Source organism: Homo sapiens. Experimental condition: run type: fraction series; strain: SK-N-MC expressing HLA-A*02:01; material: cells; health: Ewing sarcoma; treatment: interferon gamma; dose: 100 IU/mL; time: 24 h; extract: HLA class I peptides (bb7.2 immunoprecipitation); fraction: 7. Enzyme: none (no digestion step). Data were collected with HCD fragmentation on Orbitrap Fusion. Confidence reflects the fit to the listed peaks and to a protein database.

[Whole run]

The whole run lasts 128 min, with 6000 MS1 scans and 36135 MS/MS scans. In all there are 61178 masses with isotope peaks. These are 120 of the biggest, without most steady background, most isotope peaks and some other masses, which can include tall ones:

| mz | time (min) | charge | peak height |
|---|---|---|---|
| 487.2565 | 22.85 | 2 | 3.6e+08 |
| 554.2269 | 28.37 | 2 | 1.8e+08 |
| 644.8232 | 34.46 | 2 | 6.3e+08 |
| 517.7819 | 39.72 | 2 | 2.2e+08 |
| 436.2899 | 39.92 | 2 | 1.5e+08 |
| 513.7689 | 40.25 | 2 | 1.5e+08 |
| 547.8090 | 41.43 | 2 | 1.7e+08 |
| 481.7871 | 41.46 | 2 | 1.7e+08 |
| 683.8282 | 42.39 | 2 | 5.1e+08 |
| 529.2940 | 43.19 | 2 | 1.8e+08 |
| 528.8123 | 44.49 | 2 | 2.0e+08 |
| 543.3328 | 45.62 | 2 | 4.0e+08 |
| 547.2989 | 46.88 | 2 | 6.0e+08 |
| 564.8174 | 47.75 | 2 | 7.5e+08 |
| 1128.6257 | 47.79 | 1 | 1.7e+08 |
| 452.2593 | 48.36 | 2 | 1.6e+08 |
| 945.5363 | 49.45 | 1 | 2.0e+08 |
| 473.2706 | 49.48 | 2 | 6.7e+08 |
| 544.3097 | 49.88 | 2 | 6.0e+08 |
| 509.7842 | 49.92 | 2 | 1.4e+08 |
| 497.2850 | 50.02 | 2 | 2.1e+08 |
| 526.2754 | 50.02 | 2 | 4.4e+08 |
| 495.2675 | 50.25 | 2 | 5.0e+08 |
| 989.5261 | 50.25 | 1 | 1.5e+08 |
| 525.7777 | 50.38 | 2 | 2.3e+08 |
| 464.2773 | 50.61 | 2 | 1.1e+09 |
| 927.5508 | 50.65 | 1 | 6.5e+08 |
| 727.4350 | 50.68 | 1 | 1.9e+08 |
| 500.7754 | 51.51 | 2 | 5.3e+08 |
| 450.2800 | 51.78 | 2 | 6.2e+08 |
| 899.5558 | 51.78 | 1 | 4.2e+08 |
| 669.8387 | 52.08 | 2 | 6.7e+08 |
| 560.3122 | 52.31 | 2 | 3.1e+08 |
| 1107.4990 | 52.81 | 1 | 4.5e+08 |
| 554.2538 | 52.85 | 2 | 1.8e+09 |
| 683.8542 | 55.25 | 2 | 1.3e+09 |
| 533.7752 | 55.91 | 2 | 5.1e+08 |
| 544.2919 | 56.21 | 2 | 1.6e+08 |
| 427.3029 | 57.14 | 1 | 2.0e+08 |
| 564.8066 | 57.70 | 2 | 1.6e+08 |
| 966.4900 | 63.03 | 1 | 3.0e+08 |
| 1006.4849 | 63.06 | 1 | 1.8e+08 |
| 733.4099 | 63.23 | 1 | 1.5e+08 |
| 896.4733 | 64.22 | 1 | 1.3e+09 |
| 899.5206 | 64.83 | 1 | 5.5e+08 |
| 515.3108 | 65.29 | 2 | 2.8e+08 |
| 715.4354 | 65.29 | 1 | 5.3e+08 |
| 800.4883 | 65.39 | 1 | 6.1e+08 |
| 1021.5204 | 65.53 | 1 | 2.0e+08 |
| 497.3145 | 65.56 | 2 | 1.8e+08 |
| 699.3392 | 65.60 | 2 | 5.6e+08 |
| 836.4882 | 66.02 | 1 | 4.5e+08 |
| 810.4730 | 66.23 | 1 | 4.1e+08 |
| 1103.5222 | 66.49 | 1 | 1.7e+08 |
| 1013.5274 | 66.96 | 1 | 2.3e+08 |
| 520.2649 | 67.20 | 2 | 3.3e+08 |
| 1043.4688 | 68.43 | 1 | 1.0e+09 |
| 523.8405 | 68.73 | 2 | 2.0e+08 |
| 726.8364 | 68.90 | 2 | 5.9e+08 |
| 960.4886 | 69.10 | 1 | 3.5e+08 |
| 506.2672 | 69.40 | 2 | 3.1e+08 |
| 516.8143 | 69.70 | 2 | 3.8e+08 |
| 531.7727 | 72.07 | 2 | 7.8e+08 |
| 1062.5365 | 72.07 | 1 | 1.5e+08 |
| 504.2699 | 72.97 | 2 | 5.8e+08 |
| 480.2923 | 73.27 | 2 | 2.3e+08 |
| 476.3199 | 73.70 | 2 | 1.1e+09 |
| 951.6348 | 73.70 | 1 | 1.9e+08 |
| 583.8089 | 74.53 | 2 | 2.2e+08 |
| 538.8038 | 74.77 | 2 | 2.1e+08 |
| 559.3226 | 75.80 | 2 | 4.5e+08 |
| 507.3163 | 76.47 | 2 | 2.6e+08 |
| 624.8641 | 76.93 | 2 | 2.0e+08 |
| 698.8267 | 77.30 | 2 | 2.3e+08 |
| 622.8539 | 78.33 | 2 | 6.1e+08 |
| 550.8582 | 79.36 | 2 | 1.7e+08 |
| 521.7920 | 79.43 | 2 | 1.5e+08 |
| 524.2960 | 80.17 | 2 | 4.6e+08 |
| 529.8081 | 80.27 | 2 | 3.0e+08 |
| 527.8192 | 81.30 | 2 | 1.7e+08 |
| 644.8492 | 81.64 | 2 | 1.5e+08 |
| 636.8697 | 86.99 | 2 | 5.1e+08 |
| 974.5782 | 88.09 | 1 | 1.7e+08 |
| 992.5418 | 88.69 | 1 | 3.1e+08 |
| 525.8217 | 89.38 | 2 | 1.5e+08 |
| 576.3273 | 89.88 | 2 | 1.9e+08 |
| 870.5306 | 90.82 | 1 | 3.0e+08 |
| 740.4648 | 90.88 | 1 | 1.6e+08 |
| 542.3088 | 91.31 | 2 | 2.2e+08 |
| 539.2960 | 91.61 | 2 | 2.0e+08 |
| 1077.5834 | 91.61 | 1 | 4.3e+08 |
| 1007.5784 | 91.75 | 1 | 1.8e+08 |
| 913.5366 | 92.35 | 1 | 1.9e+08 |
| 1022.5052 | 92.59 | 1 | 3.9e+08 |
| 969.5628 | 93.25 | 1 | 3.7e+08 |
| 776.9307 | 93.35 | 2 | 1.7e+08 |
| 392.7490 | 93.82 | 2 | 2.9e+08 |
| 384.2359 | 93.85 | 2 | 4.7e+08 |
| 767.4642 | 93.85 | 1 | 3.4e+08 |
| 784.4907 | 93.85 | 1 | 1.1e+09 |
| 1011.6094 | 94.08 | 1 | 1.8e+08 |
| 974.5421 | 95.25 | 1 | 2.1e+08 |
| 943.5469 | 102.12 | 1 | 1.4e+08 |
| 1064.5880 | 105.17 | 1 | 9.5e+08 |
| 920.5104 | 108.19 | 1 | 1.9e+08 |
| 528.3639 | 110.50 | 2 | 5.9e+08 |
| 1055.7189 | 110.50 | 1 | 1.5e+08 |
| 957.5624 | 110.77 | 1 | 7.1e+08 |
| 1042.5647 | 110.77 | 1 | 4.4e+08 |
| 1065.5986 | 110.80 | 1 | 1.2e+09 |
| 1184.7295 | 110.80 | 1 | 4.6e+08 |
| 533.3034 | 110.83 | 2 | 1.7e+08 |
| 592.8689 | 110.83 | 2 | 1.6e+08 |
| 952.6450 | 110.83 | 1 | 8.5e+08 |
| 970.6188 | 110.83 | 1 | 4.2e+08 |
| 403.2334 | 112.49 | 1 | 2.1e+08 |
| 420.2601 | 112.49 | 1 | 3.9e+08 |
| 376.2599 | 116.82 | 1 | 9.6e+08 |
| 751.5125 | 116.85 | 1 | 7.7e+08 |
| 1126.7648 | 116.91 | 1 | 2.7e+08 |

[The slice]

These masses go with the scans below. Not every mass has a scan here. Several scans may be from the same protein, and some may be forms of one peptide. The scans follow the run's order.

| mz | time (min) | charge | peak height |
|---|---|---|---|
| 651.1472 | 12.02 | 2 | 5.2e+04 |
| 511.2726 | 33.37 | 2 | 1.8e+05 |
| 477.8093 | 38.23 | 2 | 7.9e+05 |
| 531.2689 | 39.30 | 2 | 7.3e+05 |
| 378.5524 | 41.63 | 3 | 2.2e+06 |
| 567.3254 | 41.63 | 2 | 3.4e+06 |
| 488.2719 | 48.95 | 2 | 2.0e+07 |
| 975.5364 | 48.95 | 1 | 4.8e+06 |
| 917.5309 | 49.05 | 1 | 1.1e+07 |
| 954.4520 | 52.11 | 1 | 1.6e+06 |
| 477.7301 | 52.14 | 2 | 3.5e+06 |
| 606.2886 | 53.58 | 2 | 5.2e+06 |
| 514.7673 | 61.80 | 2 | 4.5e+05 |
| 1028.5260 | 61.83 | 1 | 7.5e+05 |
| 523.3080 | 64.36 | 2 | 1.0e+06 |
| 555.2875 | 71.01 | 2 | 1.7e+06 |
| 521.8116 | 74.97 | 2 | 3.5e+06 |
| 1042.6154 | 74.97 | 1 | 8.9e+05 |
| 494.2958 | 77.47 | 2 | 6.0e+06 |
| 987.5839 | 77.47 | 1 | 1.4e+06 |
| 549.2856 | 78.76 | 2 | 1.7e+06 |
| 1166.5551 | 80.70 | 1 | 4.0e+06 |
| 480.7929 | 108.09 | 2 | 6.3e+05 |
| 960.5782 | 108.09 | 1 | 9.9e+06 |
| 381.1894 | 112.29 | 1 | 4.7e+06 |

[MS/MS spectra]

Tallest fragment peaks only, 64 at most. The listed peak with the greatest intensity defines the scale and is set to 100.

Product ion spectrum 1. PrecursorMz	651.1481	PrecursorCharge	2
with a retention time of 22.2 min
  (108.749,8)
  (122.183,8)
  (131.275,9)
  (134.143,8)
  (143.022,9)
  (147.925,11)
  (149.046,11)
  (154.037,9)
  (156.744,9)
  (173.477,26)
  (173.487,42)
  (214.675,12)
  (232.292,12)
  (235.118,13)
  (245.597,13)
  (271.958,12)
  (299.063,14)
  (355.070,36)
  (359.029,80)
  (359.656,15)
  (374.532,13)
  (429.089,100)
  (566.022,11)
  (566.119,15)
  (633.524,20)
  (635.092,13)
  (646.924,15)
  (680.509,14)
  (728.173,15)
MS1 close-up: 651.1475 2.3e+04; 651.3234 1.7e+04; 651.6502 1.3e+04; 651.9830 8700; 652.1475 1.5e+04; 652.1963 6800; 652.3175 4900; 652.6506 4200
Peak identities: none
Proposed sequence: unidentified

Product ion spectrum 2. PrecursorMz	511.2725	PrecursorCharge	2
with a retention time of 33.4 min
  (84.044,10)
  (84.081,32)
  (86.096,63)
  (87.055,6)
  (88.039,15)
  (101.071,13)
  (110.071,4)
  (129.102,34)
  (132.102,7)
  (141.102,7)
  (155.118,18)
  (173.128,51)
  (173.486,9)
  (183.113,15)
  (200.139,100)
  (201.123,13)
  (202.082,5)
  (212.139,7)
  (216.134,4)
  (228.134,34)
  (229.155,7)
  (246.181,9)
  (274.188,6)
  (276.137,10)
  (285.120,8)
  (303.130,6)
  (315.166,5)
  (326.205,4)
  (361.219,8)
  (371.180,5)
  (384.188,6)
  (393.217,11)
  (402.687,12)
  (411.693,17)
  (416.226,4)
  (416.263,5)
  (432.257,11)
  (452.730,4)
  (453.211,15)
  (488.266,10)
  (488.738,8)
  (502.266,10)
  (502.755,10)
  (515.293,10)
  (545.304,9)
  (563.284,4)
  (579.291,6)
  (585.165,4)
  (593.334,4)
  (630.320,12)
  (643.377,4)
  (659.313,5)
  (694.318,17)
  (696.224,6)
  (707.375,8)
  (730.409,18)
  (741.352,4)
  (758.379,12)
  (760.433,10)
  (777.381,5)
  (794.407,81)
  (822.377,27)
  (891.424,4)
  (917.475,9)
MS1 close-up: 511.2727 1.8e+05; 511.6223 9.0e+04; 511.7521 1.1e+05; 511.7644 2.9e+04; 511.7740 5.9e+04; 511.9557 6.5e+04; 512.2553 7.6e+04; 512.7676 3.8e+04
Peak identities: y2 +KV = 246.181, y3 +M[+15.9949] = 393.217, y5 +TV = 593.334, y6 +N = 707.375, y7 +S = 794.407, b2 +NI = 228.134, b3 +S = 315.166, b8(2+) = 452.730, y2-NH3 = 229.155, y6-CH4SO = 643.377, y7-CH4SO = 730.409, y7-NH3 = 777.381, a1 = 87.055, a2 = 200.139, precursor-H2O(2+) = 502.266, precursor-NH3(2+) = 502.755, internal-SNT-H2O = 285.120, internal-SNT = 303.130, K-NH3 immonium = 84.081, L/I immonium = 86.096
Proposed sequence: NISNTVM[+15.9949]KV
Confidence in the match: 95%
Protein: Heat shock 70 kDa protein 14 (HSPA14, Q0VDF9)
Probable second peptide in the scan: SLQDM[+15.9949]ASRV, charge 2, m/z 511.75; its peaks: b2 = 201.123, y2 = 274.188, y3 = 361.219, y4 = 432.257, y5 = 579.291, y6 = 694.318, y7 = 822.377

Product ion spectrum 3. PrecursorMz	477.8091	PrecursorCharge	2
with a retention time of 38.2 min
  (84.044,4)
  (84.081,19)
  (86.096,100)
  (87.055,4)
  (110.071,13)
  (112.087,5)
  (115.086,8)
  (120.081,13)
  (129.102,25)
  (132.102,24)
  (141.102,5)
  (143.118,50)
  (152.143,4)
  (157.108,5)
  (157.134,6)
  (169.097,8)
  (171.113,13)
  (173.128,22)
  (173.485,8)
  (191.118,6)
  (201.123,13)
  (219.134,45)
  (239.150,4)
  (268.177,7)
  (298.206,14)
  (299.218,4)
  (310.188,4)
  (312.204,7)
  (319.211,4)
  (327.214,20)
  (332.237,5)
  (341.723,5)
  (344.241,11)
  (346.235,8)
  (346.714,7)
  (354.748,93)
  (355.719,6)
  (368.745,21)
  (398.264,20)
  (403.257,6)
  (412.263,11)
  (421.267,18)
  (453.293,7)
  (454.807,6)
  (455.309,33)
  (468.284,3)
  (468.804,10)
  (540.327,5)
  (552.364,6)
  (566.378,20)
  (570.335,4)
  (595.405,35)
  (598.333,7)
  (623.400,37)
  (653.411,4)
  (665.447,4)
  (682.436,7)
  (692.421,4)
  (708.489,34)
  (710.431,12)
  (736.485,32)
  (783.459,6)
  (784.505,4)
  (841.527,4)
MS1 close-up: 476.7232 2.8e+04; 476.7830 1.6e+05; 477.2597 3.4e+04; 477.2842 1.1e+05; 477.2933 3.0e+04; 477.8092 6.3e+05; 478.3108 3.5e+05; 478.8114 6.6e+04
Peak identities: y1 +L = 132.102, y2 +S = 219.134, y4 +AI = 403.257, y7 +RKP = 784.505, b2 +AV = 171.113, b3 +R = 327.214, b4 +K = 455.309, b5 +P = 552.364, b6 +A = 623.400, b6(2+) = 312.204, b7 +I = 736.485, b7(2+) = 368.745, b8(2+) +S = 412.263, y2-H2O = 201.123, b3-NH3 = 310.188, a2 = 143.118, a3 = 299.218, a6 = 595.405, a7 = 708.489, precursor-H2O(2+) = 468.804, internal-PA-CO = 141.102, internal-PA = 169.097, internal-RKPA = 453.293, K-NH3 immonium = 84.081, L/I immonium = 86.096, R-NH3 immonium = 112.087
Proposed sequence: AVRKPAISL
Confidence in the match: 99%
Protein: Striatin-interacting protein 1 (STRIP1, Q5VSL9)

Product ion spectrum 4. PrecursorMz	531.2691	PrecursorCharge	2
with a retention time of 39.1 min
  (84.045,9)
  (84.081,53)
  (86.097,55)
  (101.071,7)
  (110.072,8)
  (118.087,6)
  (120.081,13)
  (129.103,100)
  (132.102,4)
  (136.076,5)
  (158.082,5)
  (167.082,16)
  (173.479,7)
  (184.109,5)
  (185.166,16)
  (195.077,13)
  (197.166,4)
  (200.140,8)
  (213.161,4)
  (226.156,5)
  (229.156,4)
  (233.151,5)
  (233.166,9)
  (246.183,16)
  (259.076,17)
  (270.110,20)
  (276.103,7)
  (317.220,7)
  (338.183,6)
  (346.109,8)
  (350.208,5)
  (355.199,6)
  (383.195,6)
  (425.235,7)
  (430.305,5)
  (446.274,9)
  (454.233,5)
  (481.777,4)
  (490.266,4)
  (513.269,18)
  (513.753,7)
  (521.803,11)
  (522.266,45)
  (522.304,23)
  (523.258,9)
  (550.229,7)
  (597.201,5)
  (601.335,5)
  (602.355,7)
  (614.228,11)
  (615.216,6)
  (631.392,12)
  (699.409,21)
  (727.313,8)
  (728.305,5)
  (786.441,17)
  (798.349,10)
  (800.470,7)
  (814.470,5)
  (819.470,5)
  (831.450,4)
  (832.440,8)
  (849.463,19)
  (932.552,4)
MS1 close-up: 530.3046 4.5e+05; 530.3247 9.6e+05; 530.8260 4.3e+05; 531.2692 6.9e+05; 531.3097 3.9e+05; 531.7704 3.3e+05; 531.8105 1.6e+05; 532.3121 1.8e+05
Peak identities: y1 +V = 118.087, y2 +K = 246.183, y3 +A = 317.220, y4 +L = 430.305, y6 +GD = 602.355, y7 +P = 699.409, y7(2+) = 350.208, y8 +S = 786.441, b2 +QM[+15.9949] = 276.103, y2-NH3 = 229.156, b2-NH3 = 259.076, b3-NH3 = 346.109, b6-H2O = 614.228, b6-NH3 = 615.216, b7-H2O = 727.313, b8-H2O = 798.349, a1 = 101.071, precursor-H2O(2+) = 522.266, internal-PGD = 270.110, internal-PGDL = 383.195, internal-PGDLA = 454.233, Q-NH3 immonium = 84.045, K-NH3 immonium = 84.081, L/I immonium = 86.097
Proposed sequence: QM[+15.9949]SPGDLAKV
Confidence in the match: 99%
Protein: E3 ubiquitin-protein ligase LRSAM1 (LRSAM1, Q6UWE0)

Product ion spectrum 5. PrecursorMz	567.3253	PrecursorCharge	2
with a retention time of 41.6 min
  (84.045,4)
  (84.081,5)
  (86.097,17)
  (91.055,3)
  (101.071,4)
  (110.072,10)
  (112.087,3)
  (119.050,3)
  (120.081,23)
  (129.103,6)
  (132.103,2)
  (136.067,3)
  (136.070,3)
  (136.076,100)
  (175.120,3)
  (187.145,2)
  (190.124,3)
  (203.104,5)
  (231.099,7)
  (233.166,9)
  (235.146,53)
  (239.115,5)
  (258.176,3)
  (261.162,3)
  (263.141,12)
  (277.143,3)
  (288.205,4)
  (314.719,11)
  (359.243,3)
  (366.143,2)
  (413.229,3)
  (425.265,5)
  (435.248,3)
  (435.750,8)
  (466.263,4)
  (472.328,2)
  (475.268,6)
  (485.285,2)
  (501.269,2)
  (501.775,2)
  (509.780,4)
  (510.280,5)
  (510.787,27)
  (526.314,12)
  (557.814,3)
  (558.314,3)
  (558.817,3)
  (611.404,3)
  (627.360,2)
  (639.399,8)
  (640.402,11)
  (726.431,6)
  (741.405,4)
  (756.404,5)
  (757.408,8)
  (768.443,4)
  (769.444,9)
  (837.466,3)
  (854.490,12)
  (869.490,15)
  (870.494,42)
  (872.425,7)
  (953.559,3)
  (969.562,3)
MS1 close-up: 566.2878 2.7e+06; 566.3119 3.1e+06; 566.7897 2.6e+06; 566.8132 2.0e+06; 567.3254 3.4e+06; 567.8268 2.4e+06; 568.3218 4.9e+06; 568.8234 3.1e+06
Peak identities: y1 +L = 132.103, y3 +RA = 359.243, y4 +I = 472.328, y5(2+) +R = 314.719, b2 +YV = 263.141, b7(2+) = 466.263, y5-NH3 = 611.404, y6-NH3 = 726.431, y7-NH3 = 854.490, y8-NH3 = 953.559, b6-H2O = 757.408, a2 = 235.146, precursor-NH3(2+) = 558.817, Q-NH3 immonium = 84.045, L/I immonium = 86.097, Q immonium = 101.071, R-NH3 immonium = 112.087, Y immonium = 136.076
Proposed sequence: YVQDRIRAL
Confidence in the match: 99%
Protein: tRNA (guanine-N(7)-)-methyltransferase (METTL1, Q9UBP6)
Probable second peptide in the scan: YVTELTHRI, charge 2, m/z 566.31; its peaks: y2 = 288.205, y3 = 425.265, y4 = 526.314, y5 = 639.399, y6 = 768.443, y7 = 869.490

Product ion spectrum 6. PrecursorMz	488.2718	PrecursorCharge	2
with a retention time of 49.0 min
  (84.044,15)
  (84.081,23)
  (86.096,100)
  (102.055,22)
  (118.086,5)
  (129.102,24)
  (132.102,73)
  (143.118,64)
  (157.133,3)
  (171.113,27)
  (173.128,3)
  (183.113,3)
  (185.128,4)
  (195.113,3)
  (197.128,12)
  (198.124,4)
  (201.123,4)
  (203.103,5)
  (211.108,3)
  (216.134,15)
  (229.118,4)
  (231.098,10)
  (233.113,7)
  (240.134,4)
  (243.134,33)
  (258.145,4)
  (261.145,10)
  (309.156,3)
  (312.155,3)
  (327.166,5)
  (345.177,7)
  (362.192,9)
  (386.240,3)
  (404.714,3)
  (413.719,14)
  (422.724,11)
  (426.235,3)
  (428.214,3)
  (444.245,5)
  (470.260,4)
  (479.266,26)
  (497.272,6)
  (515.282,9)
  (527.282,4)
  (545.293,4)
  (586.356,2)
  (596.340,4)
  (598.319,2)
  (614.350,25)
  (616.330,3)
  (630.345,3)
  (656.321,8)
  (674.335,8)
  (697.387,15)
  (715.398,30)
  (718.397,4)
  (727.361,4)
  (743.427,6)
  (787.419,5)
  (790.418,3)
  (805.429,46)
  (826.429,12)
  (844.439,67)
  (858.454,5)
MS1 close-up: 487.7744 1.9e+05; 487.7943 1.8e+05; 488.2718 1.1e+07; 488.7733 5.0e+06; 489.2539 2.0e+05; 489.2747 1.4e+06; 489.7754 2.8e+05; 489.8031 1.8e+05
Peak identities: y1 +L = 132.102, y2 +E = 261.145, y3 +T = 362.192, y6 +KEV = 718.397, y7 +S = 805.429, b2 +GL = 171.113, b3 +S = 258.145, b4 +K = 386.240, b5 +E = 515.282, b6 +V = 614.350, b7 +T = 715.398, b8 +E = 844.439, b8(2+) = 422.724, y2-H2O = 243.134, y7-H2O = 787.419, b3-H2O = 240.134, b5-H2O = 497.272, b6-H2O = 596.340, b7-H2O = 697.387, b8-H2O = 826.429, b8-H2O(2+) = 413.719, a2 = 143.118, a6 = 586.356, precursor-H2O(2+) = 479.266, internal-LS-CO = 173.128, internal-LS-H2O = 183.113, internal-SK-H2O = 198.124, internal-LS = 201.123, internal-TE-CO = 203.103, internal-EV-H2O = 211.108, internal-SK = 216.134, internal-EV = 229.118, internal-TE = 231.098, internal-SKE-H2O = 327.166, internal-SKE = 345.177, E-H2O immonium = 84.044, K-NH3 immonium = 84.081, L/I immonium = 86.096, E immonium = 102.055
Proposed sequence: GLSKEVTEL
Confidence in the match: 99%
Protein: Transcription factor E2F3 (E2F3, O00716)
Probable second peptide in the scan: KVSESVIDV, charge 2, m/z 488.27; its peaks: y1 = 118.086, y2 = 233.113, b4 = 444.245, b6 = 630.345, b7 = 743.427, b8 = 858.454

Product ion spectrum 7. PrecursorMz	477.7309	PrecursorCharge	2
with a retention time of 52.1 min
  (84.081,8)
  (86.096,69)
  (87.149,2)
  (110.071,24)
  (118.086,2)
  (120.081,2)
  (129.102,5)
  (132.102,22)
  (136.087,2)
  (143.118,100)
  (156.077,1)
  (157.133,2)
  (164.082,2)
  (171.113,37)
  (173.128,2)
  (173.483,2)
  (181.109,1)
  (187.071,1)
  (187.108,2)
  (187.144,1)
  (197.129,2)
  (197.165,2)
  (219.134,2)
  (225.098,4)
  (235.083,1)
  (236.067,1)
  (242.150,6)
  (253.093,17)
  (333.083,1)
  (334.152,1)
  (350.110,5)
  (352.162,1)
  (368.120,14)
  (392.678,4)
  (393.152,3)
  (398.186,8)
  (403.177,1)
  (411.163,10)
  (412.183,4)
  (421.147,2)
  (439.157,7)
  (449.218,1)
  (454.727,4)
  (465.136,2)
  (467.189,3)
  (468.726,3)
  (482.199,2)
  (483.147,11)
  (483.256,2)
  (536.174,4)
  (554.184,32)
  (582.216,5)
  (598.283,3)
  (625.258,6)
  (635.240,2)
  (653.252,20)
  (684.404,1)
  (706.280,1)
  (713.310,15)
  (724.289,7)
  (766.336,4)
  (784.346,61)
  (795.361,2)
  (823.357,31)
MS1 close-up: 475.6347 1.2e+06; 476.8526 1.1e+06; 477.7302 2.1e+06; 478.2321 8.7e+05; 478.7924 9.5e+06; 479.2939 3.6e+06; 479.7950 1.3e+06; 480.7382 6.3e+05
Peak identities: y1 +L = 132.102, y4 +HDV = 483.256, y5 +D = 598.283, y6 +D = 713.310, y7 +A = 784.346, y7(2+) = 392.678, y8(2+) +L = 449.218, b2 +GL = 171.113, b3 +A = 242.150, b7 = 724.289, b8 +V = 823.357, b8(2+) = 412.183, y7-H2O = 766.336, b7-H2O = 706.280, b8-H2O(2+) = 403.177, a2 = 143.118, a8 = 795.361, precursor-H2O(2+) = 468.726, internal-AD = 187.071, internal-DH-CO = 225.098, internal-DH = 253.093, internal-HDV = 352.162, internal-DDH = 368.120, internal-ADDH = 439.157, internal-DHDV = 467.189, internal-DDHD = 483.147, L/I immonium = 86.096, H immonium = 110.071
Proposed sequence: GLADDHDVL
Confidence in the match: 99%
Protein: Protein ERGIC-53 (LMAN1, P49257)

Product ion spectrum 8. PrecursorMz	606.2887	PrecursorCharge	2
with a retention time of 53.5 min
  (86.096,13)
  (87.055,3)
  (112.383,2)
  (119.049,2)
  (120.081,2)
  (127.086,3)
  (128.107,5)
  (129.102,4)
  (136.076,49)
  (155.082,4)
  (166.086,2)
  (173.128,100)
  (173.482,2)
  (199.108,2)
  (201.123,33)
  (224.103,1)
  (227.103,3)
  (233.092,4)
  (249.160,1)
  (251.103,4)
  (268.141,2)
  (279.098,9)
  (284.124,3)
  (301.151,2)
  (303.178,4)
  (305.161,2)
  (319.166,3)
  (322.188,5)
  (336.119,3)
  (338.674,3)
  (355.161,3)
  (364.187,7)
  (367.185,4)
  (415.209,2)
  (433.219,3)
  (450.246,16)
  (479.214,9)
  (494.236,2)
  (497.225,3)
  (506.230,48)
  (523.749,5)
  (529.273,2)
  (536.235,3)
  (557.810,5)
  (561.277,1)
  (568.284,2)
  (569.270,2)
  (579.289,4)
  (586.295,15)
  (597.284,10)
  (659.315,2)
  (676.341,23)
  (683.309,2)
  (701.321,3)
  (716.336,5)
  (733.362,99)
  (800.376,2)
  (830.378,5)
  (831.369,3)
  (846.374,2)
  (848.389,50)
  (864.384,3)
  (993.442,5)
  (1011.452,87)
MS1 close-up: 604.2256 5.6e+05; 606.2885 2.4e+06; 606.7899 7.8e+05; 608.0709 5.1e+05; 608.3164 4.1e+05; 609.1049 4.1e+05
Peak identities: y1 +F = 166.086, y2 +R = 322.188, y3 +Q = 450.246, y4 +E = 579.289, y5 +P = 676.341, y5(2+) = 338.674, y6 +G = 733.362, y6(2+) = 367.185, y7 +D = 848.389, y8 +Y = 1011.452, y8(2+) = 506.230, b2 +SI = 201.123, b3 +Y = 364.187, b4 +D = 479.214, b5 +G = 536.235, b9(2+) = 523.749, y2-NH3 = 305.161, y3-NH3 = 433.219, y4-H2O = 561.277, y5-NH3 = 659.315, y6-NH3 = 716.336, y7-H2O = 830.378, y7-NH3 = 831.369, y8-H2O = 993.442, y8-H2O(2+) = 497.225, a2 = 173.128, precursor-H2O(2+) = 597.284, internal-GP-CO = 127.086, internal-GP = 155.082, internal-PE-CO = 199.108, internal-PE = 227.103, internal-YD-CO = 251.103, internal-YD = 279.098, internal-GPE = 284.124, internal-YDG = 336.119, internal-PEQ = 355.161, L/I immonium = 86.096, F immonium = 120.081, Y immonium = 136.076
Proposed sequence: SIYDGPEQRF
Confidence in the match: 99%
Protein: Electron transfer flavoprotein-ubiquinone oxidoreductase, mitochondrial (ETFDH, Q16134)

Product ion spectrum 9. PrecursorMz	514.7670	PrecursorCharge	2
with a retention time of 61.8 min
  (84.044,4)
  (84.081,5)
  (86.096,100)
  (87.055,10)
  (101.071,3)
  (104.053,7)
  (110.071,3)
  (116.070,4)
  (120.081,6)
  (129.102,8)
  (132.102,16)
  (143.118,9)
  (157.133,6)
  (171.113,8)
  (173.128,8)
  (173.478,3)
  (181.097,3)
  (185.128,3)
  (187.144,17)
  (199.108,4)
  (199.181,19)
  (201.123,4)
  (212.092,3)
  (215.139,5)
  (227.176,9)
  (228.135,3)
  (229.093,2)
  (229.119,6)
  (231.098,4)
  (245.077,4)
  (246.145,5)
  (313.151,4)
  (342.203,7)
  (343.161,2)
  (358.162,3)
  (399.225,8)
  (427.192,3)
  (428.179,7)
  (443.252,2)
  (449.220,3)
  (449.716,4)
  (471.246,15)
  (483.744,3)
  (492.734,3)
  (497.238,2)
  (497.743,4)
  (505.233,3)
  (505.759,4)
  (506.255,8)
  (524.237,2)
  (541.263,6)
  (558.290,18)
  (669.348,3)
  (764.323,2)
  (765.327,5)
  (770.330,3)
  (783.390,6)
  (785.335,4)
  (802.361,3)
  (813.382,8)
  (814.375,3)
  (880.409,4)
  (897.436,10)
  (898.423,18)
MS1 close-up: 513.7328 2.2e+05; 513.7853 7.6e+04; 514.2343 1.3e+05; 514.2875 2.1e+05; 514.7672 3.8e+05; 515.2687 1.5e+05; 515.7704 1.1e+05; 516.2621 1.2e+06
Peak identities: y1 +L = 132.102, y2 +N = 246.145, y5 +PTN = 558.290, y7 +DE = 802.361, b2 +IL = 227.176, b3 +D = 342.203, b4 +E = 471.246, b6 +PT = 669.348, b7 +N = 783.390, b8 +N = 897.436, y2-H2O = 228.135, y2-NH3 = 229.119, y3-NH3 = 343.161, y5-NH3 = 541.263, y7-NH3 = 785.335, y8-NH3 = 898.423, b8-NH3 = 880.409, a2 = 199.181, a4 = 443.252, precursor-H2O(2+) = 505.759, precursor-NH3(2+) = 506.255, internal-PT-CO = 171.113, internal-PT-H2O = 181.097, internal-PT = 199.108, internal-NN = 229.093, internal-DE = 245.077, internal-PTN = 313.151, internal-LDE = 358.162, internal-PTNN = 427.192, E-H2O immonium = 84.044, L/I immonium = 86.096, N immonium = 87.055
Proposed sequence: ILDEPTNNL
Confidence in the match: 99%
Protein: ATP-binding cassette sub-family F member 1 (ABCF1, Q8NE71)

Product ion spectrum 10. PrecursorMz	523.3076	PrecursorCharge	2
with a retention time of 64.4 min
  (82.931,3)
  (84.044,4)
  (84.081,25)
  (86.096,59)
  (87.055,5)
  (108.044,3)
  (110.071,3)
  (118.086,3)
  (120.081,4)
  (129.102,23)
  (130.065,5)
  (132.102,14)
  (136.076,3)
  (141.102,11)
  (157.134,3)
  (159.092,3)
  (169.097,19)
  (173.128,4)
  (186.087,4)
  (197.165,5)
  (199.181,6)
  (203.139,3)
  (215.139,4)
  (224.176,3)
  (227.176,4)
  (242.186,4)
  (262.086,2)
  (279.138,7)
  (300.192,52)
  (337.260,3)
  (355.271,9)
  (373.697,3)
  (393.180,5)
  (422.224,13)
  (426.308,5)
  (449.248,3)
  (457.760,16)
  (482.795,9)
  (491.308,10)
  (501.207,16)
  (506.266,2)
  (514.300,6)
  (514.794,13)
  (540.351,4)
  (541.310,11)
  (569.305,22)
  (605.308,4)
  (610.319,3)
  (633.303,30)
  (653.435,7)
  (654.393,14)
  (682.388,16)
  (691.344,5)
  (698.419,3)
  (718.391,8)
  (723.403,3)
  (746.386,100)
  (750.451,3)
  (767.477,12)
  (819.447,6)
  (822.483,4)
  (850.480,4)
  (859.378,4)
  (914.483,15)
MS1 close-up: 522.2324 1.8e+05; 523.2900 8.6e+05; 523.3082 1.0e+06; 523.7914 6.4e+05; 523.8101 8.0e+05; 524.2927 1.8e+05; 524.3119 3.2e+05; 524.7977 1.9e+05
Peak identities: y1 +L = 132.102, y2 +M[+15.9949] = 279.138, y3 +N = 393.180, y4 +L = 506.266, y6 +AN = 691.344, b2 +KL = 242.186, b3 +I = 355.271, b4 +A = 426.308, b5 +N = 540.351, b6 +L = 653.435, b7 +N = 767.477, b8(2+) +M[+15.9949] = 457.760, y2-CH4SO = 215.139, b2-H2O = 224.176, b3-H2O = 337.260, b7-NH3 = 750.451, b8-NH3(2+) = 449.248, precursor-CH4SO(2+) = 491.308, precursor-H2O(2+) = 514.300, precursor-NH3(2+) = 514.794, K-NH3 immonium = 84.081, L/I immonium = 86.096, N immonium = 87.055
Proposed sequence: KLIANLNM[+15.9949]L
Confidence in the match: 99%
Protein: Symplekin (SYMPK, Q92797)
Probable second peptide in the scan: RM[+15.9949]LSELPAL, charge 2, m/z 523.29; its peaks: y2 = 203.139, y3 = 300.192, b5 = 633.303, b6 = 746.386, b8 = 914.483

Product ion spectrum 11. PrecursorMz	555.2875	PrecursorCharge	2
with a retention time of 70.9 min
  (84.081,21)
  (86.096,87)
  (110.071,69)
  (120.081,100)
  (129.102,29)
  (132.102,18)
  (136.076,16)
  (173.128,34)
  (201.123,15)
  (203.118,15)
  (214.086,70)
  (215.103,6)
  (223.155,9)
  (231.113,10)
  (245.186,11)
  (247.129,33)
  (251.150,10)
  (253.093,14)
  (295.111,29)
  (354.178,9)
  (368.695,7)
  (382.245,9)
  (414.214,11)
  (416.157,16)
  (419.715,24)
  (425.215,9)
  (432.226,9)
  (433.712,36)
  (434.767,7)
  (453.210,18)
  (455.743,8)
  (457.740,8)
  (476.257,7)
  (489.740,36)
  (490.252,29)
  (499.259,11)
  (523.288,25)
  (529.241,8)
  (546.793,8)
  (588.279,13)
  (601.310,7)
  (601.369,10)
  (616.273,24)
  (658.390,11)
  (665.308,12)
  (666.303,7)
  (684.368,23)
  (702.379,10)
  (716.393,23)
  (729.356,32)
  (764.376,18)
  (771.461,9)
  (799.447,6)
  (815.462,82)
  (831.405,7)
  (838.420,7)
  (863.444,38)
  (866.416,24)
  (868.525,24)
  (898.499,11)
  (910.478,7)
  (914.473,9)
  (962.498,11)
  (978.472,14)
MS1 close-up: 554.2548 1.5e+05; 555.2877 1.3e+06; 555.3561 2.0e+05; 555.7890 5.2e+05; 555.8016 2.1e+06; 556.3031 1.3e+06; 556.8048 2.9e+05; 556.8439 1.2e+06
Peak identities: y1 +L = 132.102, y2 +D = 247.129, y5 +RVV = 601.369, y6 +D = 716.393, y7 +V = 815.462, y8 +M[+15.9949] = 962.498, b2 +FM[+15.9949] = 295.111, b5 +VDR = 665.308, b6 +V = 764.376, b7 +V = 863.444, b7(2+) = 432.226, b8 +D = 978.472, b8(2+) = 489.740, y8-CH4SO = 898.499, b2-CH4SO = 231.113, b5-CH4SO = 601.310, b7-CH4SO = 799.447, b8-CH4SO = 914.473, precursor-CH4SO(2+) = 523.288, L/I immonium = 86.096, F immonium = 120.081
Proposed sequence: FM[+15.9949]VDRVVDL
Confidence in the match: 99%
Protein: DNA repair protein RAD51 homolog 3 (RAD51C, O43502)
Probable second peptide in the scan: SLDHYIHLI, charge 2, m/z 555.80; its peaks: b2 = 201.123, y2 = 245.186, y3 = 382.245, b4 = 453.210, b5 = 616.273, y5 = 658.390, b6 = 729.356, b7 = 866.416, y7 = 910.478

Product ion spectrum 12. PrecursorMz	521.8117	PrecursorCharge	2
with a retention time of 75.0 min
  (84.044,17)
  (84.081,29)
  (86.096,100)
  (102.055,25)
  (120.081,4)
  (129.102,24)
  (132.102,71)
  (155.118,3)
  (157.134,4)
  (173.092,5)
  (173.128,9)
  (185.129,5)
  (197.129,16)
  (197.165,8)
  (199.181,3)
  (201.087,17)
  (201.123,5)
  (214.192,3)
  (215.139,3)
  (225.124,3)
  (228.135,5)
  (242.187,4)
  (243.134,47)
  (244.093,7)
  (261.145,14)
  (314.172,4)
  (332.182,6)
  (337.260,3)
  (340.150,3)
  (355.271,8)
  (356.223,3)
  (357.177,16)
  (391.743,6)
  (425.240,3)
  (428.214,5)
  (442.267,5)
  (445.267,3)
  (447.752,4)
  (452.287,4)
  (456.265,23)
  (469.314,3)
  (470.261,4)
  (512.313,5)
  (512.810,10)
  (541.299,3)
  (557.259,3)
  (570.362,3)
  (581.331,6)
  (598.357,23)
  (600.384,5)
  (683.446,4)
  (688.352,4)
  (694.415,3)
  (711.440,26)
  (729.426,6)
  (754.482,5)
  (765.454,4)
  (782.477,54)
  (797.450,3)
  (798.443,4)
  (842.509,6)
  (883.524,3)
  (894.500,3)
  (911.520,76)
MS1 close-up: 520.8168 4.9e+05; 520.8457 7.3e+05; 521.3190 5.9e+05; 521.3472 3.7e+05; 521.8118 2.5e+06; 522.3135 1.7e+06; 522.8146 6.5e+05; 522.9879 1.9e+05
Peak identities: y1 +L = 132.102, y2 +E = 261.145, y3 +A = 332.182, y4 +L = 445.267, y6 +NE = 688.352, b2 +KI = 242.187, b3 +L = 355.271, b4 +N = 469.314, b5 +E = 598.357, b6 +L = 711.440, b6(2+) = 356.223, b7 +A = 782.477, b7(2+) = 391.743, b8 +E = 911.520, b8(2+) = 456.265, y2-H2O = 243.134, y3-H2O = 314.172, b3-H2O = 337.260, b4-NH3 = 452.287, b5-NH3 = 581.331, b6-NH3 = 694.415, b7-NH3 = 765.454, b8-NH3 = 894.500, b8-NH3(2+) = 447.752, a2 = 214.192, a5 = 570.362, a6 = 683.446, a7 = 754.482, a8 = 883.524, precursor-H2O(2+) = 512.810, internal-LA-CO = 157.134, internal-AE-CO = 173.092, internal-LA = 185.129, internal-AE = 201.087, internal-LN = 228.135, internal-NE = 244.093, internal-LNE = 357.177, internal-NELA = 428.214, internal-ILNE = 470.261, E-H2O immonium = 84.044, K-NH3 immonium = 84.081, L/I immonium = 86.096, E immonium = 102.055
Proposed sequence: KILNELAEL
Confidence in the match: 99%
Protein: Protein diaphanous homolog 2 (DIAPH2, O60879)

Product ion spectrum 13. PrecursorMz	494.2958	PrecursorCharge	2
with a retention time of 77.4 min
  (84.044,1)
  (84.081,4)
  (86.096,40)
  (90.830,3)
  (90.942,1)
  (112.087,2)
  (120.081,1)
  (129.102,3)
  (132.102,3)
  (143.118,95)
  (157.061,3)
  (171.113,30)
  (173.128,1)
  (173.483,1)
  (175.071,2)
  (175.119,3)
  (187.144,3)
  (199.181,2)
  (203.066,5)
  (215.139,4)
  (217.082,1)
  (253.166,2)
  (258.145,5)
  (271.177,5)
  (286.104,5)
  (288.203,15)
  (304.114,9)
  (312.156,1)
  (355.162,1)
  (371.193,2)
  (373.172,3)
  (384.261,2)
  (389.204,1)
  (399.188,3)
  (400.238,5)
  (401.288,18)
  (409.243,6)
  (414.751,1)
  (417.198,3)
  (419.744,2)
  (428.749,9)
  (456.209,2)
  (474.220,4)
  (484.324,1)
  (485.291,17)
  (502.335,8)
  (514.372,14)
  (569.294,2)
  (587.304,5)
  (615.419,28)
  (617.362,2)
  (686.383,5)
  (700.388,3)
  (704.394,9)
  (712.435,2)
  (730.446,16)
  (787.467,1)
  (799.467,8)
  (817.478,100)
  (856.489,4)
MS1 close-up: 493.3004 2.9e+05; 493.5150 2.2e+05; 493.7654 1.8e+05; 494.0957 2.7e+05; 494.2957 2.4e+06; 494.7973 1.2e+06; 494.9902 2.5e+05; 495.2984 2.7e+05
Peak identities: y1 +L = 132.102, y2 +R = 288.203, y3 +I = 401.288, y4 +L = 514.372, y5 +T = 615.419, y6 +D = 730.446, y7 +S = 817.478, y7(2+) = 409.243, b2 +GI = 171.113, b3 +S = 258.145, b4 +D = 373.172, b5 +T = 474.220, b6 +L = 587.304, b7 +I = 700.388, b8 +R = 856.489, b8(2+) = 428.749, y2-NH3 = 271.177, y3-NH3 = 384.261, y6-H2O = 712.435, y7-H2O = 799.467, y7-H2O(2+) = 400.238, b4-H2O = 355.162, b5-H2O = 456.209, b6-H2O = 569.294, b8-H2O(2+) = 419.744, a2 = 143.118, precursor-H2O(2+) = 485.291, internal-SD-CO = 175.071, internal-TL-CO = 187.144, internal-SD = 203.066, internal-TL = 215.139, internal-DT = 217.082, internal-SDT-H2O = 286.104, internal-SDT = 304.114, internal-ISDT = 417.198, internal-TLIR = 484.324, L/I immonium = 86.096, R-NH3 immonium = 112.087
Proposed sequence: GISDTLIRL
Confidence in the match: 99%
Protein: Cystathionine gamma-lyase (CTH, P32929)

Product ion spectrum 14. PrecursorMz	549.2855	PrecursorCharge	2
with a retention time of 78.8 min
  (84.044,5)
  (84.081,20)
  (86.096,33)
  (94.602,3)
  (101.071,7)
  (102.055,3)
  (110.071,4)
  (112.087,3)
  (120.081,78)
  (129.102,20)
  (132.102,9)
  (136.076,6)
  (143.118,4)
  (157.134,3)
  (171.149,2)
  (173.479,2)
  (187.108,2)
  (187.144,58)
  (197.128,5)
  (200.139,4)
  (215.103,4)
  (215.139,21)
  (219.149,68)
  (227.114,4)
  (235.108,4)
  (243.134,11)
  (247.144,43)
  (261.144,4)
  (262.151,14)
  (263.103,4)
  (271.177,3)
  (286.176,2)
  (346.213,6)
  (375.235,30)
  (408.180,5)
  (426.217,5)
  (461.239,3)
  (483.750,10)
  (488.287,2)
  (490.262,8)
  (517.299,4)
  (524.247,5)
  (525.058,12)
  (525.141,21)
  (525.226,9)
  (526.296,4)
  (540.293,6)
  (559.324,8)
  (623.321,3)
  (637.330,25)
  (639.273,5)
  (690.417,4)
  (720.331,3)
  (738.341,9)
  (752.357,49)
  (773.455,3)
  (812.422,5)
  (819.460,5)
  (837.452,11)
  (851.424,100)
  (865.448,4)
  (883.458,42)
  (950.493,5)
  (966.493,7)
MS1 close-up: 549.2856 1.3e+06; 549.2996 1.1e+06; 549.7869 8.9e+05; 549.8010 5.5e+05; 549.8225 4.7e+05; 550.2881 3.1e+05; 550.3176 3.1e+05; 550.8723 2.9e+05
Peak identities: y1 +L = 132.102, y3 +SR = 375.235, y4 +D = 490.262, y5 +F = 637.330, y6 +D = 752.357, y7 +V = 851.424, y7(2+) = 426.217, y8 +V = 950.493, b2 +FV = 247.144, b3 +V = 346.213, b4 +D = 461.239, y2-NH3 = 271.177, a2 = 219.149, internal-VD-CO = 187.108, internal-VD = 215.103, internal-DF-CO = 235.108, internal-DF = 263.103, L/I immonium = 86.096, R-NH3 immonium = 112.087, F immonium = 120.081
Proposed sequence: FVVDFDSRL
Confidence in the match: 99%
Protein: Zinc finger protein ZFPM2 (ZFPM2, Q8WW38)
Probable second peptide in the scan: TLAKYLM[+15.9949]EL, charge 2, m/z 549.30; its peaks: b2 = 215.139, y2 = 261.144, b3 = 286.176, y3 = 408.180, b6 = 690.417, y6 = 812.422, b7 = 837.452, y7 = 883.458, b8 = 966.493

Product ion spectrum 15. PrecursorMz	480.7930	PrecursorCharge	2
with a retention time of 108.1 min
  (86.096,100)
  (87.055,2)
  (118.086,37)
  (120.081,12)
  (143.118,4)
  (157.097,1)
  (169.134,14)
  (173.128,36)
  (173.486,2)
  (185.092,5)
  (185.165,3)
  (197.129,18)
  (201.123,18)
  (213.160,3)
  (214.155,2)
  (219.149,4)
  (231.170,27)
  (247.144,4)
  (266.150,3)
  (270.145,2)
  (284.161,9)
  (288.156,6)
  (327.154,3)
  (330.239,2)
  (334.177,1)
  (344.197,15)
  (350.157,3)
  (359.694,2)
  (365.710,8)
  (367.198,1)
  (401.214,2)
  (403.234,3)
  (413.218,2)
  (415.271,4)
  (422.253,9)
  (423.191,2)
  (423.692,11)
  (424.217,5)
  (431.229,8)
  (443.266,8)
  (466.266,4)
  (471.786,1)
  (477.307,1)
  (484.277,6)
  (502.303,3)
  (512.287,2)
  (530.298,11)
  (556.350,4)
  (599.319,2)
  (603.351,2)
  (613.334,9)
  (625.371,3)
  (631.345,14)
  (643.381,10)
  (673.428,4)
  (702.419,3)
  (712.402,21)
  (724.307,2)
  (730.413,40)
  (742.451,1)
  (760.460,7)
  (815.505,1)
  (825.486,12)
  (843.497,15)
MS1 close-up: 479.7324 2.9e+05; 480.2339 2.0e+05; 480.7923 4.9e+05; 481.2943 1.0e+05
Peak identities: y1 +V = 118.086, y2 +I = 231.170, y3 +V = 330.239, y4 +F = 477.307, y6 +PV = 673.428, y7 +S = 760.460, b2 +SL = 201.123, b3 +S = 288.156, b5 +PV = 484.277, b6 +F = 631.345, b7 +V = 730.413, b8 +I = 843.497, y2-H2O = 213.160, y7-H2O = 742.451, b3-H2O = 270.145, b4-H2O = 367.198, b5-H2O = 466.266, b6-H2O = 613.334, b7-H2O = 712.402, b8-H2O = 825.486, a2 = 173.128, a6 = 603.351, a7 = 702.419, a8 = 815.505, precursor-H2O(2+) = 471.786, internal-SP-CO = 157.097, internal-PV-CO = 169.134, internal-SP = 185.092, internal-PV = 197.129, internal-VF-CO = 219.149, internal-VF = 247.144, internal-SPV-H2O = 266.150, internal-SPV = 284.161, internal-PVF = 344.197, internal-SPVF = 431.229, internal-PVFV = 443.266, internal-PVFVI = 556.350, L/I immonium = 86.096, F immonium = 120.081
Proposed sequence: SLSPVFVIV
Confidence in the match: 99%
Protein: Dolichyldiphosphatase 1 (DOLPP1, Q86YN1)

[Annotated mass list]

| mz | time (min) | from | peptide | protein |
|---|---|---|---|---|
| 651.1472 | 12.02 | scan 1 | unassigned | - |
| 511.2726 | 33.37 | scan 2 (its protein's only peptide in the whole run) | NISNTVM[+15.9949]KV | HSPA14 (rests on one peptide) |
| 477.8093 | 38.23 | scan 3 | AVRKPAISL | STRIP1 |
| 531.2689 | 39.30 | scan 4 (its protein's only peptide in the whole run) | QM[+15.9949]SPGDLAKV | LRSAM1 (rests on one peptide) |
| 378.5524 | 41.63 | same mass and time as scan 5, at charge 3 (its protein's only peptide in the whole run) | YVQDRIRAL | METTL1 (rests on one peptide) |
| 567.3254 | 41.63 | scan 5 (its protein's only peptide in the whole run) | YVQDRIRAL | METTL1 (rests on one peptide) |
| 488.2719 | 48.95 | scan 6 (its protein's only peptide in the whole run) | GLSKEVTEL | E2F3 (rests on one peptide) |
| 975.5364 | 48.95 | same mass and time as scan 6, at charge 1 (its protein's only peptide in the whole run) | GLSKEVTEL | E2F3 (rests on one peptide) |
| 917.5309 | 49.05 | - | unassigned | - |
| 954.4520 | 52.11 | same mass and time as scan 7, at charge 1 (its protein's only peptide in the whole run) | GLADDHDVL | LMAN1 (rests on one peptide) |
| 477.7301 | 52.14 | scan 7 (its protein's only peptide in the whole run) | GLADDHDVL | LMAN1 (rests on one peptide) |
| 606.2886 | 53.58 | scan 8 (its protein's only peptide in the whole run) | SIYDGPEQRF | ETFDH (rests on one peptide) |
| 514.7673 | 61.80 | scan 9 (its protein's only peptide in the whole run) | ILDEPTNNL | ABCF1 (rests on one peptide) |
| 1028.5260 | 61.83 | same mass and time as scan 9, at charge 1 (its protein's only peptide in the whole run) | ILDEPTNNL | ABCF1 (rests on one peptide) |
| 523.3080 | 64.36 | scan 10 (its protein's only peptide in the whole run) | KLIANLNM[+15.9949]L | SYMPK (rests on one peptide) |
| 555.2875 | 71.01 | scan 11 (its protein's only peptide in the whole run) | FM[+15.9949]VDRVVDL | RAD51C (rests on one peptide) |
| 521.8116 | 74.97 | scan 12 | KILNELAEL | DIAPH2 |
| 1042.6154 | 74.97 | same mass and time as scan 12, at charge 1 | KILNELAEL | DIAPH2 |
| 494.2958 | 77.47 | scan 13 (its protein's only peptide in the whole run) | GISDTLIRL | CTH (rests on one peptide) |
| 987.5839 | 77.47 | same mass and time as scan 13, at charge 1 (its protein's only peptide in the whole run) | GISDTLIRL | CTH (rests on one peptide) |
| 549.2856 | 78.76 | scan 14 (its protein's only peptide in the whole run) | FVVDFDSRL | ZFPM2 (rests on one peptide) |
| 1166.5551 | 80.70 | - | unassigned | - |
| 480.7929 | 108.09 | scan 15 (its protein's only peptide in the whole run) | SLSPVFVIV | DOLPP1 (rests on one peptide) |
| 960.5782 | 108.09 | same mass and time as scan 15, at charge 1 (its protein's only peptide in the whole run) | SLSPVFVIV | DOLPP1 (rests on one peptide) |
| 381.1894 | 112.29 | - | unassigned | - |